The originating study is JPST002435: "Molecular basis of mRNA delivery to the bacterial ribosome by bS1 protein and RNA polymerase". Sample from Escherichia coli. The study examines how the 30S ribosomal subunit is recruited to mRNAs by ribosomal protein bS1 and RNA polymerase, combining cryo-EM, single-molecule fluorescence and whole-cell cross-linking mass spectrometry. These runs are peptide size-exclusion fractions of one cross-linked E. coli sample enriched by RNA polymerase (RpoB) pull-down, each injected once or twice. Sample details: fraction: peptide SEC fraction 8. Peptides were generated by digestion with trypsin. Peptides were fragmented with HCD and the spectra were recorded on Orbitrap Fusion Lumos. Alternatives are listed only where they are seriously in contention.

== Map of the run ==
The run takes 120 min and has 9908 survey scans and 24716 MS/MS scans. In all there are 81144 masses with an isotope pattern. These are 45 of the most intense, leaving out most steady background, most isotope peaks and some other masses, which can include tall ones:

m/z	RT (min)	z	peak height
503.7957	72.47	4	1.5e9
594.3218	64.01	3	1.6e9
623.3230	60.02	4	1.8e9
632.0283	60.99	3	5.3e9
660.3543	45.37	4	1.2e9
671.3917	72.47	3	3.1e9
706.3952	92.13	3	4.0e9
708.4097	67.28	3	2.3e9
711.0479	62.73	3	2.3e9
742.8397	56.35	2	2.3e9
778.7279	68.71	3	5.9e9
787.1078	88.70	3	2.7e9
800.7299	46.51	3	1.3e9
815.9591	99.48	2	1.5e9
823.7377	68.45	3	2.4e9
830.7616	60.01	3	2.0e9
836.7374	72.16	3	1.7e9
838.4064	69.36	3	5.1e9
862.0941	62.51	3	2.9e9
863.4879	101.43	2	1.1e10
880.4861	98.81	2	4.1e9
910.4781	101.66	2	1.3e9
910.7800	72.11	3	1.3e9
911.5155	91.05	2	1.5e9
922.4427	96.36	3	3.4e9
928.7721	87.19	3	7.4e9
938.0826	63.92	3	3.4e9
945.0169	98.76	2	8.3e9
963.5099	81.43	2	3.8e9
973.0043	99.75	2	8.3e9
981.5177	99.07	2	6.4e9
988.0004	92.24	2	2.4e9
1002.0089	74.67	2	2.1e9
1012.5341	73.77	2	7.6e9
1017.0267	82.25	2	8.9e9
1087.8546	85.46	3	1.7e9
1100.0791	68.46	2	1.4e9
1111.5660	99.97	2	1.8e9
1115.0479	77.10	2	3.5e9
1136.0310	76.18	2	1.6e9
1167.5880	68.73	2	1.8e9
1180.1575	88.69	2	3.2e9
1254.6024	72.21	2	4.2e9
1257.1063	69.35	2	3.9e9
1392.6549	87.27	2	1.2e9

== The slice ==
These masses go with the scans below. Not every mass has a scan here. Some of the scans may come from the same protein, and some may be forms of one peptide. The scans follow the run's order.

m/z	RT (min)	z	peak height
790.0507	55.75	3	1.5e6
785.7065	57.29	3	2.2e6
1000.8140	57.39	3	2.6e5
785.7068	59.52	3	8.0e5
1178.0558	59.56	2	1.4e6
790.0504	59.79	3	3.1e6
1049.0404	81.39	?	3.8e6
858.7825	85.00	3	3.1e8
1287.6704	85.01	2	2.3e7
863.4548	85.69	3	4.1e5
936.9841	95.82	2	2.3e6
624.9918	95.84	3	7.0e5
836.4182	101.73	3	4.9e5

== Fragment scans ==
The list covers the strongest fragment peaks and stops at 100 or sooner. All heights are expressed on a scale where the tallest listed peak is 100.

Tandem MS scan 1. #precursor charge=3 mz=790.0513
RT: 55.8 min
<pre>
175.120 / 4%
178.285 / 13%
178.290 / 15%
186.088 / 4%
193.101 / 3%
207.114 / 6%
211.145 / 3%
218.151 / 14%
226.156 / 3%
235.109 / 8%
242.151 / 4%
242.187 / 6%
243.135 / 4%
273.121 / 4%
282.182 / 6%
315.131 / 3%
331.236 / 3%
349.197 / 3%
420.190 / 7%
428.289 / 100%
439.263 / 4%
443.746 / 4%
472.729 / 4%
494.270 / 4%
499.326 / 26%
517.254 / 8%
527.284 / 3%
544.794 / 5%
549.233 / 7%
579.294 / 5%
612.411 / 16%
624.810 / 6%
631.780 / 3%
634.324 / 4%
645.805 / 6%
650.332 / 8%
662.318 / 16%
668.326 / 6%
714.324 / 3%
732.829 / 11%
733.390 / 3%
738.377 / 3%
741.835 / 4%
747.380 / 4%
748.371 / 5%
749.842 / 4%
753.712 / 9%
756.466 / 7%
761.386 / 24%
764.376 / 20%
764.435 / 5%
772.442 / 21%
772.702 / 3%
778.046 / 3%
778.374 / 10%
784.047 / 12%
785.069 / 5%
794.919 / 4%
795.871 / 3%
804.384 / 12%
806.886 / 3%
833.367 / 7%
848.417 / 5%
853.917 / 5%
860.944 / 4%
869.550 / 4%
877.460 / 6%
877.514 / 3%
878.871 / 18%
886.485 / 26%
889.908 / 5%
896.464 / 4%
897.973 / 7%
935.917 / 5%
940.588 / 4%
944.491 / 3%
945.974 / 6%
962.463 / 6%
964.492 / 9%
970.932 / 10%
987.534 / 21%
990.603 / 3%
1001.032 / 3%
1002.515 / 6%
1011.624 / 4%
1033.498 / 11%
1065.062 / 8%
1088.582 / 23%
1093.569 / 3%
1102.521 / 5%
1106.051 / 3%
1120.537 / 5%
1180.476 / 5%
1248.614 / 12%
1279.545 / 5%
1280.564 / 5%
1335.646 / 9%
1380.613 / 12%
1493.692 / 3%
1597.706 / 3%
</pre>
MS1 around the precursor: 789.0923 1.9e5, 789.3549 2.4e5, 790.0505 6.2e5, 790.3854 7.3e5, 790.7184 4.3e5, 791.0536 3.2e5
Fragment annotation: no ion series assigned
Possible identities: no reliable match

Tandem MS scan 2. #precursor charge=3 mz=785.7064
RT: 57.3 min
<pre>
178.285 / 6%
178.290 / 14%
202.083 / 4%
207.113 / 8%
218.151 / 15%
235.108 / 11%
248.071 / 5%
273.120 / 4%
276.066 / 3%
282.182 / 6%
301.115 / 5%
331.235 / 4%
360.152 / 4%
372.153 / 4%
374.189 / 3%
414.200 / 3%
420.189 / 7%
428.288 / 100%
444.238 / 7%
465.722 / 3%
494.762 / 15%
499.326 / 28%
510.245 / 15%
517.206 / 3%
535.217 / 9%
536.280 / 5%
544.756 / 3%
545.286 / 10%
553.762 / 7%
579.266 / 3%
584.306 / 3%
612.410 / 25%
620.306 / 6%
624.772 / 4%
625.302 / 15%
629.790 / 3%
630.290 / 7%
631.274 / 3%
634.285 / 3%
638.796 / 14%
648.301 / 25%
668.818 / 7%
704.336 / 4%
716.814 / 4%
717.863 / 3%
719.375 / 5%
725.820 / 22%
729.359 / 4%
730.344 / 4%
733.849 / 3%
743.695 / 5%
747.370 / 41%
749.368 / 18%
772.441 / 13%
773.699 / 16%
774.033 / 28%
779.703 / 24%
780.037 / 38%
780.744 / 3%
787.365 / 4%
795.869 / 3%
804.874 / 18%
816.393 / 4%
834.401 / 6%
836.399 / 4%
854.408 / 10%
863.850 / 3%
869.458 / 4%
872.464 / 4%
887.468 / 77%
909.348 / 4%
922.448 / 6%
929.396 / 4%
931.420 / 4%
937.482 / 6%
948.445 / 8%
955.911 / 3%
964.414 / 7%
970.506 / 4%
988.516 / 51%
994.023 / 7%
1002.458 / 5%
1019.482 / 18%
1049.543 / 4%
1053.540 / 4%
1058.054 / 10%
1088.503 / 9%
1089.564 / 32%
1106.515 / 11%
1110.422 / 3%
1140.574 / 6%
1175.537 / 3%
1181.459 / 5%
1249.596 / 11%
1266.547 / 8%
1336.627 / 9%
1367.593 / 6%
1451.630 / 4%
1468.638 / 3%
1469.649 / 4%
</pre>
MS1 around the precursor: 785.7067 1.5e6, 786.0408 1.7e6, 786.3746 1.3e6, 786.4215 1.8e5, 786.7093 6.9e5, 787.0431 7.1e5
Fragment annotation:
218.151: y2 +AK
331.235: y3 +L
428.288: y4 +P
499.326: y5 +A
612.410: y6 +L
772.441: y7 +C[Carbamidomethyl]
887.468: y8 +N[Deamidated]
444.238: y8++
988.516: y9 +T
494.762: y9++
1089.564: y10 +T
545.286: y10++
1249.596: y11 +C[Carbamidomethyl]
625.302: y11++
1336.627: y12 +S
668.818: y12++
704.336: y13++ +A
804.874: y15++ +SN
854.408: y16++ +V
235.108: b2 +YA
420.189: b4 +GQ
535.217: b5 +D
648.301: b6 +I
747.370: b7 +V
834.401: b8 +S
948.445: b9 +N
1019.482: b10 +A
1106.515: b11 +S
1266.547: b12 +C[Carbamidomethyl]
1367.593: b13 +T
1468.638: b14 +T
970.506: y9-H2O
536.280: y10-H2O++
795.869: y15-H2O++
517.206: b5-H2O
630.290: b6-H2O
631.274: b6-NH3
729.359: b7-H2O
730.344: b7-NH3
816.393: b8-H2O
931.420: b9-NH3
1002.458: b10-NH3
1088.503: b11-H2O
207.113: a2
620.306: a6
719.375: a7
779.703: precursor-H2O+++
780.037: precursor-NH3+++
202.083: internal SN
248.071: internal SC[Carbamidomethyl]
273.120: internal SNA
276.066: internal N[Deamidated]C[Carbamidomethyl]
282.182: internal LAP
301.115: internal GQD
360.152: internal SNAS
372.153: internal AGQD
414.200: internal GQDI
1469.649: b14 isotope
Possible identities:
  YAGQDIVSNASC[Carbamidomethyl]TTN[Deamidated]C[Carbamidomethyl]LAPLAK (99%)
Protein: Glyceraldehyde-3-phosphate dehydrogenase A (gapA, P0A9B4)

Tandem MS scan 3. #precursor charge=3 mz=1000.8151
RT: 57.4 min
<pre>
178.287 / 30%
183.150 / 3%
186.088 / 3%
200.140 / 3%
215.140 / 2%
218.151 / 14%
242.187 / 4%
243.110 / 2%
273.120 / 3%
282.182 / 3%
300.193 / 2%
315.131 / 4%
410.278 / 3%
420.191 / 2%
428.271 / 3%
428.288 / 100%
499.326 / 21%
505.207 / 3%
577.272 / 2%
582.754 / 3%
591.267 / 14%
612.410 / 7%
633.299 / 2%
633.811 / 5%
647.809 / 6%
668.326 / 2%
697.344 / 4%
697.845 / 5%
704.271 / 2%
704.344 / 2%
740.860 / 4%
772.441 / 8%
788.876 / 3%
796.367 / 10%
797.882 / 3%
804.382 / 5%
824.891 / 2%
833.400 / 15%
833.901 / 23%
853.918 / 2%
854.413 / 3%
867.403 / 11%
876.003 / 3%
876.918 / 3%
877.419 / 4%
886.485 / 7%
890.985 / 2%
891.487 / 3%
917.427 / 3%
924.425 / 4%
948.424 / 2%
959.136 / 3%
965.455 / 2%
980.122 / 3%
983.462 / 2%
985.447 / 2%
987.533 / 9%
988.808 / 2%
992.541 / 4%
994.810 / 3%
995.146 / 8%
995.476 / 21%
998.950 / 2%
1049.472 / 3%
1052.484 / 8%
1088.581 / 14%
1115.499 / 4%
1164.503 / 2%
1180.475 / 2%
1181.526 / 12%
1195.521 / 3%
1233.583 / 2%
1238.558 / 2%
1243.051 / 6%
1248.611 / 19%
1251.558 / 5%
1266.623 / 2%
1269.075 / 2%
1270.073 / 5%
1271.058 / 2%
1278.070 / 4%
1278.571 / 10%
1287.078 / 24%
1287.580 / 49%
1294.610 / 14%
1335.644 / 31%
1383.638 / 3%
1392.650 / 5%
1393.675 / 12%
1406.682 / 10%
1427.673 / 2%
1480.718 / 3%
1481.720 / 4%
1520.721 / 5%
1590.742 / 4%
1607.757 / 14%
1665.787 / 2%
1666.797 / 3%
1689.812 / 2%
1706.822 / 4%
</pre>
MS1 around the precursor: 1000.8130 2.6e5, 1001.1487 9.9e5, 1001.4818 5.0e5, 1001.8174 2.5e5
Fragment annotation: no ion series assigned
Possible identities: unknown

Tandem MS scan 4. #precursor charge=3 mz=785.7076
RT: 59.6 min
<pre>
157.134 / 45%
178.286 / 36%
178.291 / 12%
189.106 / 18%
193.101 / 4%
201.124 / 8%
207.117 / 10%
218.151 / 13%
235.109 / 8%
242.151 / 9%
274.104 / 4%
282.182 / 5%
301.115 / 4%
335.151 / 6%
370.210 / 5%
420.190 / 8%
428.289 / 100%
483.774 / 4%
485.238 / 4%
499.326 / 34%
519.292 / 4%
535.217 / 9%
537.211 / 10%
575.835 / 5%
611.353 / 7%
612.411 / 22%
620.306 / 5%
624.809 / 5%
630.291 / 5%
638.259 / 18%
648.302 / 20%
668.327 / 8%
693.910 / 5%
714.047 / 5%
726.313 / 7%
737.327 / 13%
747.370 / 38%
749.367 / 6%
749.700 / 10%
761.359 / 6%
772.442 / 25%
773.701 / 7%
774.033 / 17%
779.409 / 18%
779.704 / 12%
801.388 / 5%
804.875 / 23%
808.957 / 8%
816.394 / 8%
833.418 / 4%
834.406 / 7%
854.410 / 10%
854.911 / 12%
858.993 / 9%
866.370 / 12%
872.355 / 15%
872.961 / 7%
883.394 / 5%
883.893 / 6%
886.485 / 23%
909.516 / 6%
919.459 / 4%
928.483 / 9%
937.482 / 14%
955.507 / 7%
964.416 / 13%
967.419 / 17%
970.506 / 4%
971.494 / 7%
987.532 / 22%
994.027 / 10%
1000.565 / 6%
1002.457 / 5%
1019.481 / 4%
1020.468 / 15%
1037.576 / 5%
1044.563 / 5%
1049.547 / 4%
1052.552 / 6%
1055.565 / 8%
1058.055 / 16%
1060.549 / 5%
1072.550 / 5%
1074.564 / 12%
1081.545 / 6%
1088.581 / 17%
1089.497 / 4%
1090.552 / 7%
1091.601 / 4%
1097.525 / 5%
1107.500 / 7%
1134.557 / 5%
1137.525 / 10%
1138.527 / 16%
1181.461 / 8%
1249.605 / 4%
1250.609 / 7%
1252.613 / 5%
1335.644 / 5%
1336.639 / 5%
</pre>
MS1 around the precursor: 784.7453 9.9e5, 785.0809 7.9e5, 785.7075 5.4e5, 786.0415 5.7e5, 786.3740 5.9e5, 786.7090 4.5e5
Same precursor as scan 2, but 2 min later. A modification may sit on another residue here, which would move the fragments between the two sites. The peaks in common include scan 2's b8, y2, y4, y5, y6, y7, y15++ and y16++.
Fragment annotation:
218.151: y2 +AK
428.289: y4 +PL
499.326: y5 +A
612.411: y6 +L
772.442: y7 +C[Carbamidomethyl]
886.485: y8 +N
987.532: y9 +T
1088.581: y10 +T
624.809: y11++ +C[Carbamidomethyl]
1335.644: y12 +S
668.327: y12++
761.359: y14++ +N[Deamidated]A
804.875: y15++ +S
854.410: y16++ +V
235.109: b2 +YA
420.190: b4 +GQ
535.217: b5 +D
648.302: b6 +I
747.370: b7 +V
834.406: b8 +S
1020.468: b10 +N[Deamidated]A
1107.500: b11 +S
201.124: y2-NH3
970.506: y9-NH3
630.291: b6-H2O
816.394: b8-H2O
1002.457: b10-H2O
1089.497: b11-H2O
620.306: a6
779.704: precursor-H2O+++
274.104: internal SN[Deamidated]A
282.182: internal LAP
301.115: internal GQD
854.911: y16++ isotope
1336.639: y12 isotope
Possible identities:
  YAGQDIVSN[Deamidated]ASC[Carbamidomethyl]TTNC[Carbamidomethyl]LAPLAK (95%)
Protein: Glyceraldehyde-3-phosphate dehydrogenase A (gapA, P0A9B4)

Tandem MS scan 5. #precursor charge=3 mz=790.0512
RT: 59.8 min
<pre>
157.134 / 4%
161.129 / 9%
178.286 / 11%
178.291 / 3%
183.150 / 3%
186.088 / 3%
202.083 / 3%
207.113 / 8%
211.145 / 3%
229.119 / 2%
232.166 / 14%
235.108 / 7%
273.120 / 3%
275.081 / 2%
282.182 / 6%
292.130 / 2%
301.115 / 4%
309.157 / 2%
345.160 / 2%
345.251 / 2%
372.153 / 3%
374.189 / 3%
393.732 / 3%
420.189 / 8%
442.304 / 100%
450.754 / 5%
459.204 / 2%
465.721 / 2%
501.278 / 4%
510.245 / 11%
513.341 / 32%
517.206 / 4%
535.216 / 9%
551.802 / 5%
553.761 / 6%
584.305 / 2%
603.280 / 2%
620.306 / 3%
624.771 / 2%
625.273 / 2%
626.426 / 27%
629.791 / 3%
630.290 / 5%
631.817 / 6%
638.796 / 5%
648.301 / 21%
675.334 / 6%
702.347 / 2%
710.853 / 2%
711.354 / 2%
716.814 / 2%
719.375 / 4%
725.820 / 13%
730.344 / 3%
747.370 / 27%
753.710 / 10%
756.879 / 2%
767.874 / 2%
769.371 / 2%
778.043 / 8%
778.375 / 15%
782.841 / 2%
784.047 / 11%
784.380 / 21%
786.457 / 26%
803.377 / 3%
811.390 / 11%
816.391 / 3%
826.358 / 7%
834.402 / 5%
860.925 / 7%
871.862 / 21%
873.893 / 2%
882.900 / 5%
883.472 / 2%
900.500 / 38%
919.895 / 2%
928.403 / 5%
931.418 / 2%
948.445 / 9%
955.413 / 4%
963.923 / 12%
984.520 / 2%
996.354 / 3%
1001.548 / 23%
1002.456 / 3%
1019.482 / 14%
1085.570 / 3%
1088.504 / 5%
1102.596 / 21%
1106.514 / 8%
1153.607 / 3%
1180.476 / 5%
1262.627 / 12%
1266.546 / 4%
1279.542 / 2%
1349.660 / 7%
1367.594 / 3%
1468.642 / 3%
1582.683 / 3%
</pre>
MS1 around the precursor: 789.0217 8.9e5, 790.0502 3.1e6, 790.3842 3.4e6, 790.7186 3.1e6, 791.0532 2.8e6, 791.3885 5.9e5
Against scan 4, the neutral mass is about 13.03 Da heavier. Recurring here: that scan's b2, b4, b5, b6, b7 and b8. Shifted by that mass, divided by the ion's charge: scan 4's y14++ to 767.874, y15++ to 811.390, y16++ to 860.925.
Fragment annotation:
786.457: y7
393.732: y7++
900.500: y8 +N
450.754: y8++
1001.548: y9 +T
501.278: y9++
1102.596: y10 +T
551.802: y10++
1262.627: y11 +C[Carbamidomethyl]
631.817: y11++
1349.660: y12 +S
675.334: y12++
710.853: y13++ +A
767.874: y14++ +N
811.390: y15++ +S
860.925: y16++ +V
235.108: b2 +YA
292.130: b3 +G
420.189: b4 +Q
535.216: b5 +D
648.301: b6 +I
747.370: b7 +V
834.402: b8 +S
948.445: b9 +N
1019.482: b10 +A
1106.514: b11 +S
1266.546: b12 +C[Carbamidomethyl]
1367.594: b13 +T
1468.642: b14 +T
1582.683: b15 +N
883.472: y8-NH3
984.520: y9-NH3
1085.570: y10-NH3
517.206: b5-H2O
630.290: b6-H2O
730.344: b7-NH3
816.391: b8-H2O
931.418: b9-NH3
1002.456: b10-NH3
1088.504: b11-H2O
207.113: a2
620.306: a6
719.375: a7
784.047: precursor-H2O+++
784.380: precursor-NH3+++
183.150: internal PL-CO
186.088: internal GQ
202.083: internal SN
211.145: internal PL
229.119: internal DI
273.120: internal SNA
282.182: internal LAP
301.115: internal GQD
372.153: internal AGQD
711.354: y13++ isotope
Possible identities:
  YAGQDIVSNASC[Carbamidomethyl]TTNC[Propionamide]LAPLAK (65%)
Protein: Glyceraldehyde-3-phosphate dehydrogenase A (gapA, P0A9B4), if the peptide is right

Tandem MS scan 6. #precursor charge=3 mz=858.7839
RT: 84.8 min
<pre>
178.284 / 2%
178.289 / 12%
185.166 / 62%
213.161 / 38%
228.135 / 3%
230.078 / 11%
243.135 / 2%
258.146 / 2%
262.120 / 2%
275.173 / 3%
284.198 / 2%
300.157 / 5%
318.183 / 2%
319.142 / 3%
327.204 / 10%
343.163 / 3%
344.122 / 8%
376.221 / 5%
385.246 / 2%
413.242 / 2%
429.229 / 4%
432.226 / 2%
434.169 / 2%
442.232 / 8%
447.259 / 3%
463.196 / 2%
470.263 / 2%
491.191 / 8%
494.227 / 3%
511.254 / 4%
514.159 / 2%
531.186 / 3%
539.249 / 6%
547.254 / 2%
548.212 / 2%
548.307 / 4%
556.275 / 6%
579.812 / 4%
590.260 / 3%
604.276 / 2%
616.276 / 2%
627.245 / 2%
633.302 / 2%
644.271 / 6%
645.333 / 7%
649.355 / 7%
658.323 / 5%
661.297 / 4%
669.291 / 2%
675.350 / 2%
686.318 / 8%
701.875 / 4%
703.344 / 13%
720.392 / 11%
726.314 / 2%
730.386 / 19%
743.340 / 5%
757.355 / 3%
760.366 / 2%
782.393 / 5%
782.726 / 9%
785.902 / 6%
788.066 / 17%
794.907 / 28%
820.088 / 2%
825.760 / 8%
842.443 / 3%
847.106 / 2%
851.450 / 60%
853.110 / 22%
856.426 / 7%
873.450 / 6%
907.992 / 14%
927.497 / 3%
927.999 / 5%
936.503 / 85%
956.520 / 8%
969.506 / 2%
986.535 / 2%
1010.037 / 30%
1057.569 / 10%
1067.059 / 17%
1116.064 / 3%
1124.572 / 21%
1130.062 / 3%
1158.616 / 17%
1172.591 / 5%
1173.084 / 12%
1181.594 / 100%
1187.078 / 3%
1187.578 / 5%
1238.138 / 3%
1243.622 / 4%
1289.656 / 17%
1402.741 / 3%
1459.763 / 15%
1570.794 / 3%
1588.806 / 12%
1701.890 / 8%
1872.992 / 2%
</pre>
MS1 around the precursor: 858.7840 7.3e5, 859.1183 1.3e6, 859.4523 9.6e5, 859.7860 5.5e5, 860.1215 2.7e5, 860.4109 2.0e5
Fragment annotation:
275.173: y2 +QK
376.221: y3 +T
447.259: y4 +A
548.307: y5 +T
649.355: y6 +T
720.392: y7 +A
429.229: y8++ +H
956.520: y9 +V
1057.569: y10 +T
1158.616: y11 +T
579.812: y11++
1289.656: y12 +M
645.333: y12++
1402.741: y13 +L
701.875: y13++
1459.763: y14 +G
730.386: y14++
1588.806: y15 +E
794.907: y15++
1701.890: y16 +I
851.450: y16++
907.992: y17++ +I
936.503: y18++ +G
1010.037: y19++ +F
1067.059: y20++ +N
1124.572: y21++ +D
1181.594: y22++ +N
788.066: y22+++
1238.138: y23++ +I
825.760: y23+++
213.161: b2 +VI
327.204: b3 +N
442.232: b4 +D
556.275: b5 +N
703.344: b6 +F
760.366: b7 +G
873.450: b8 +I
986.535: b9 +I
1172.591: b11 +EG
258.146: y2-NH3
1570.794: y15-H2O
785.902: y15-H2O++
842.443: y16-H2O++
927.497: y18-H2O++
1116.064: y21-NH3++
1173.084: y22-NH3++
539.249: b5-NH3
686.318: b6-NH3
743.340: b7-NH3
856.426: b8-NH3
969.506: b9-NH3
185.166: a2
675.350: a6
853.110: precursor-NH3+++
228.135: internal IN
230.078: internal ND
243.135: internal IE
262.120: internal NF
284.198: internal GII
300.157: internal IEG
318.183: internal FGI
319.142: internal NFG
343.163: internal IND
344.122: internal NDN
413.242: internal GIIE
432.226: internal NFGI
434.169: internal DNFG
491.191: internal NDNF
927.999: y18-H2O++ isotope
Possible identities:
  VINDNFGIIEGLMTTVHATTATQK (99%)
Protein: Glyceraldehyde-3-phosphate dehydrogenase A (gapA, P0A9B4)

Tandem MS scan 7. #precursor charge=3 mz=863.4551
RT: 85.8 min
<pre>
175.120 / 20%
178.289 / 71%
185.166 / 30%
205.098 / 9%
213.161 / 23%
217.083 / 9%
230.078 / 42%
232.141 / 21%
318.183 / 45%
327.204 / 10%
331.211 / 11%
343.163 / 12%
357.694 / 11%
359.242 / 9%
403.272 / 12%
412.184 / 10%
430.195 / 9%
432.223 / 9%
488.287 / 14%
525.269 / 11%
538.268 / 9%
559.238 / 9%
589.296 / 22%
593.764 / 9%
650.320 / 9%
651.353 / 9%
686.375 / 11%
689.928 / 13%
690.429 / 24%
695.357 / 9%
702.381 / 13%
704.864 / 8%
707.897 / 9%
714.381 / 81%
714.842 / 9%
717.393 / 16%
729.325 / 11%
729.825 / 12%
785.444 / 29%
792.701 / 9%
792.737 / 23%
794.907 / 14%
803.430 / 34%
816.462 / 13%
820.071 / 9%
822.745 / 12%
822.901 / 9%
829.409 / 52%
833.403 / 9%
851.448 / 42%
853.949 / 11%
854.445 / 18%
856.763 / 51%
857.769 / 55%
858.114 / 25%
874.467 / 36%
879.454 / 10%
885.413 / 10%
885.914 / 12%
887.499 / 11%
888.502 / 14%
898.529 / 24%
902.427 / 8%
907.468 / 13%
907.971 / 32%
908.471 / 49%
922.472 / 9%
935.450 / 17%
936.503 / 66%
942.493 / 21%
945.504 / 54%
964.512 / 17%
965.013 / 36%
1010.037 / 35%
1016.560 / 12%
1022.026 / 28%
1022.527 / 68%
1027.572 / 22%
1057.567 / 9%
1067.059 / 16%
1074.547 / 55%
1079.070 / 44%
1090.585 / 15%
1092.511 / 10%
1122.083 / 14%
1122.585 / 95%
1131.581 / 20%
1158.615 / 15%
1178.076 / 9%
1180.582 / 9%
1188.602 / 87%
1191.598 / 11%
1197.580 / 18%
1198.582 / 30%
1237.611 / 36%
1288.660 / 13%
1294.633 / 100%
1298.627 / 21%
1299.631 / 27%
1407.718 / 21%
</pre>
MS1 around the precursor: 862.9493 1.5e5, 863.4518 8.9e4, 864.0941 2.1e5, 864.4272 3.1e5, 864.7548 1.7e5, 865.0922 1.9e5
Fragment annotation: no ion series assigned
Possible identities: unassigned

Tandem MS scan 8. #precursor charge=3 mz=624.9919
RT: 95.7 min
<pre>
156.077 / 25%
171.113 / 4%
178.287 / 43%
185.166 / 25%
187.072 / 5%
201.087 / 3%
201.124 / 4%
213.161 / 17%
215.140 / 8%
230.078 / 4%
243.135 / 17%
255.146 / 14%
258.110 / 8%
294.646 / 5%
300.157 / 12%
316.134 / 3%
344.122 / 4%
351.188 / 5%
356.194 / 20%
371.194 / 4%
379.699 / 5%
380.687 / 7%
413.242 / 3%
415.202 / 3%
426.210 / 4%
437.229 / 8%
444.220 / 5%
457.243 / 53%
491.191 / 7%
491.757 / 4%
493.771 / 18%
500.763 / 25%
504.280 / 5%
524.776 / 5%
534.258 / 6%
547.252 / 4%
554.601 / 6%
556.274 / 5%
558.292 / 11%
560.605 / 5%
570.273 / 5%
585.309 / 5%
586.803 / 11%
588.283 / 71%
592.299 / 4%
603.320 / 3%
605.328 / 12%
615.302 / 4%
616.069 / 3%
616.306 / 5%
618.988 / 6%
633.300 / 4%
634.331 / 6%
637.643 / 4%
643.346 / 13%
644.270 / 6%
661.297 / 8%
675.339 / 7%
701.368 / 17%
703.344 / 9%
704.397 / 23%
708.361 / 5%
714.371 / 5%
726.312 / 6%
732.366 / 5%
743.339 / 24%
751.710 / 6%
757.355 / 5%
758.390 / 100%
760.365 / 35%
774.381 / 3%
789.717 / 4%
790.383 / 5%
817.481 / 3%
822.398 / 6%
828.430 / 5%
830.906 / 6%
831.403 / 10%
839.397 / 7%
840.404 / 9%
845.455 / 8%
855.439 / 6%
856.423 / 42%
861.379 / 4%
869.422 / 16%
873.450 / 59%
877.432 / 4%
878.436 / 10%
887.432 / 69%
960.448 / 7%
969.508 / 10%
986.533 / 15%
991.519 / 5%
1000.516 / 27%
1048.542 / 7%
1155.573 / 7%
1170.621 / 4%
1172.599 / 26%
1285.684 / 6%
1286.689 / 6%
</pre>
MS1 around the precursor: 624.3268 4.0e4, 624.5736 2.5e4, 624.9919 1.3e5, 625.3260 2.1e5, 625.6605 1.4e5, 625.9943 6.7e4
Compared with scan 6, the neutral mass is about 701.38 Da lighter. Shared peaks include that scan's b2, b5, b6, b7, b8, b9 and b11. Moved by the same mass, divided by the ion's charge: scan 6's y9 to 255.146 (y2 here), y10 to 356.194 (y3 here), y11 to 457.243 (y4 here), y12 to 588.283 (y5 here), y12++ to 294.646 (y5++ here).
Fragment annotation:
156.077: y1 +H
255.146: y2 +V
356.194: y3 +T
457.243: y4 +T
588.283: y5 +M
294.646: y5++
701.368: y6 +L
351.188: y6++
758.390: y7 +G
379.699: y7++
887.432: y8 +E
444.220: y8++
1000.516: y9 +I
500.763: y9++
1170.621: y11 +GI
830.906: y15++
213.161: b2 +VI
556.274: b5 +NDN
703.344: b6 +F
760.365: b7 +G
873.450: b8 +I
986.533: b9 +I
1172.599: b11 +EG
1285.684: b12 +L
570.273: y5-H2O
869.422: y8-H2O
491.757: y9-H2O++
822.398: y15-NH3++
878.436: y16-H2O++
743.339: b7-NH3
855.439: b8-H2O
856.423: b8-NH3
969.508: b9-NH3
1155.573: b11-NH3
185.166: a2
732.366: a7
845.455: a8
618.988: precursor-H2O+++
171.113: internal GI
187.072: internal EG
201.124: internal TV
215.140: internal IE-CO
230.078: internal ND
243.135: internal IE
300.157: internal IEG
344.122: internal NDN
413.242: internal GIIE
491.191: internal NDNF
831.403: y15++ isotope
1286.689: b12 isotope
Possible identities:
  VINDNFGIIEGLMTTVH (99%)
Protein: Glyceraldehyde-3-phosphate dehydrogenase A (gapA, P0A9B4)

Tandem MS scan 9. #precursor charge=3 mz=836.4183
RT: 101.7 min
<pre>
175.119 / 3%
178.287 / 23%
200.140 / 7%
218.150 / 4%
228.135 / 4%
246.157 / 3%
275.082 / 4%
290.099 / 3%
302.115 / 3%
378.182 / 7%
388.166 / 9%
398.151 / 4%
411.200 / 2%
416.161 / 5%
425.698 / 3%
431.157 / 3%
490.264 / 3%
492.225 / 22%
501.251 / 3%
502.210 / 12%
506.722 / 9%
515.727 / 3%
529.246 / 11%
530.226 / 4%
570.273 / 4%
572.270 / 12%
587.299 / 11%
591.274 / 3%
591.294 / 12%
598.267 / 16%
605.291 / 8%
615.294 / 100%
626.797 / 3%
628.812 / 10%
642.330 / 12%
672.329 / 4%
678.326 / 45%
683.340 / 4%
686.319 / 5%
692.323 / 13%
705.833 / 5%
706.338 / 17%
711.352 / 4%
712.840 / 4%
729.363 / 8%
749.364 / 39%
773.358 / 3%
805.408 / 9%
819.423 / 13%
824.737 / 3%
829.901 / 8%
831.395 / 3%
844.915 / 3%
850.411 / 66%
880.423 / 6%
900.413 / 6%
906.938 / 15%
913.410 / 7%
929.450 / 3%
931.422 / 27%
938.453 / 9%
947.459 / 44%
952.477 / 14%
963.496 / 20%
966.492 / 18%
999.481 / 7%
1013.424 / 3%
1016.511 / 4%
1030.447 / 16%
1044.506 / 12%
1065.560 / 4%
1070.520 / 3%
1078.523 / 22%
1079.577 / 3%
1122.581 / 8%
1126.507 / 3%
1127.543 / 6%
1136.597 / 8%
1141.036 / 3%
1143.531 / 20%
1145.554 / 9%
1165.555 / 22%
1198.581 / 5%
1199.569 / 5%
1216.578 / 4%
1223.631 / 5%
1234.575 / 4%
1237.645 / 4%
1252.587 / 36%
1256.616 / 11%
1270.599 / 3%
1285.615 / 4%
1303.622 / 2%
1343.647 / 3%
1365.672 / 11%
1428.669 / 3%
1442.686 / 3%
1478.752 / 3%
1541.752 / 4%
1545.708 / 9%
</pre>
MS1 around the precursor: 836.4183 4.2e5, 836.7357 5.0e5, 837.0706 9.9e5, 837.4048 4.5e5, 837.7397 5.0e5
Fragment annotation: no ion series assigned
Possible identities: unassigned

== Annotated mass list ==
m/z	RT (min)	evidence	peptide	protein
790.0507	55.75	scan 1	unassigned	-
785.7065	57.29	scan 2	YAGQDIVSNASC[Carbamidomethyl]TTN[Deamidated]C[Carbamidomethyl]LAPLAK	gapA
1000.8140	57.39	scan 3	unassigned	-
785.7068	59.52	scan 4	YAGQDIVSN[Deamidated]ASC[Carbamidomethyl]TTNC[Carbamidomethyl]LAPLAK	gapA
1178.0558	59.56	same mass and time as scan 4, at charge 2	YAGQDIVSN[Deamidated]ASC[Carbamidomethyl]TTNC[Carbamidomethyl]LAPLAK	gapA
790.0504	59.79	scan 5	YAGQDIVSNASC[Carbamidomethyl]TTNC[Propionamide]LAPLAK (uncertain)	gapA, if the peptide is right
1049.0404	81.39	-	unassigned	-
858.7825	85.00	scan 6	VINDNFGIIEGLMTTVHATTATQK	gapA
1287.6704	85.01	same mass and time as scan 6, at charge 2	VINDNFGIIEGLMTTVHATTATQK	gapA
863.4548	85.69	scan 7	unassigned	-
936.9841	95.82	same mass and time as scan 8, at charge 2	VINDNFGIIEGLMTTVH	gapA
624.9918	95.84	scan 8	VINDNFGIIEGLMTTVH	gapA
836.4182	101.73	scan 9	unassigned	-

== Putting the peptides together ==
- Scans 2, 4, 6 and 8: 3 peptides of Glyceraldehyde-3-phosphate dehydrogenase A (gapA, P0A9B4). These scans cover residues 139-184 of its 331 residues. Scan 5 may belong here too.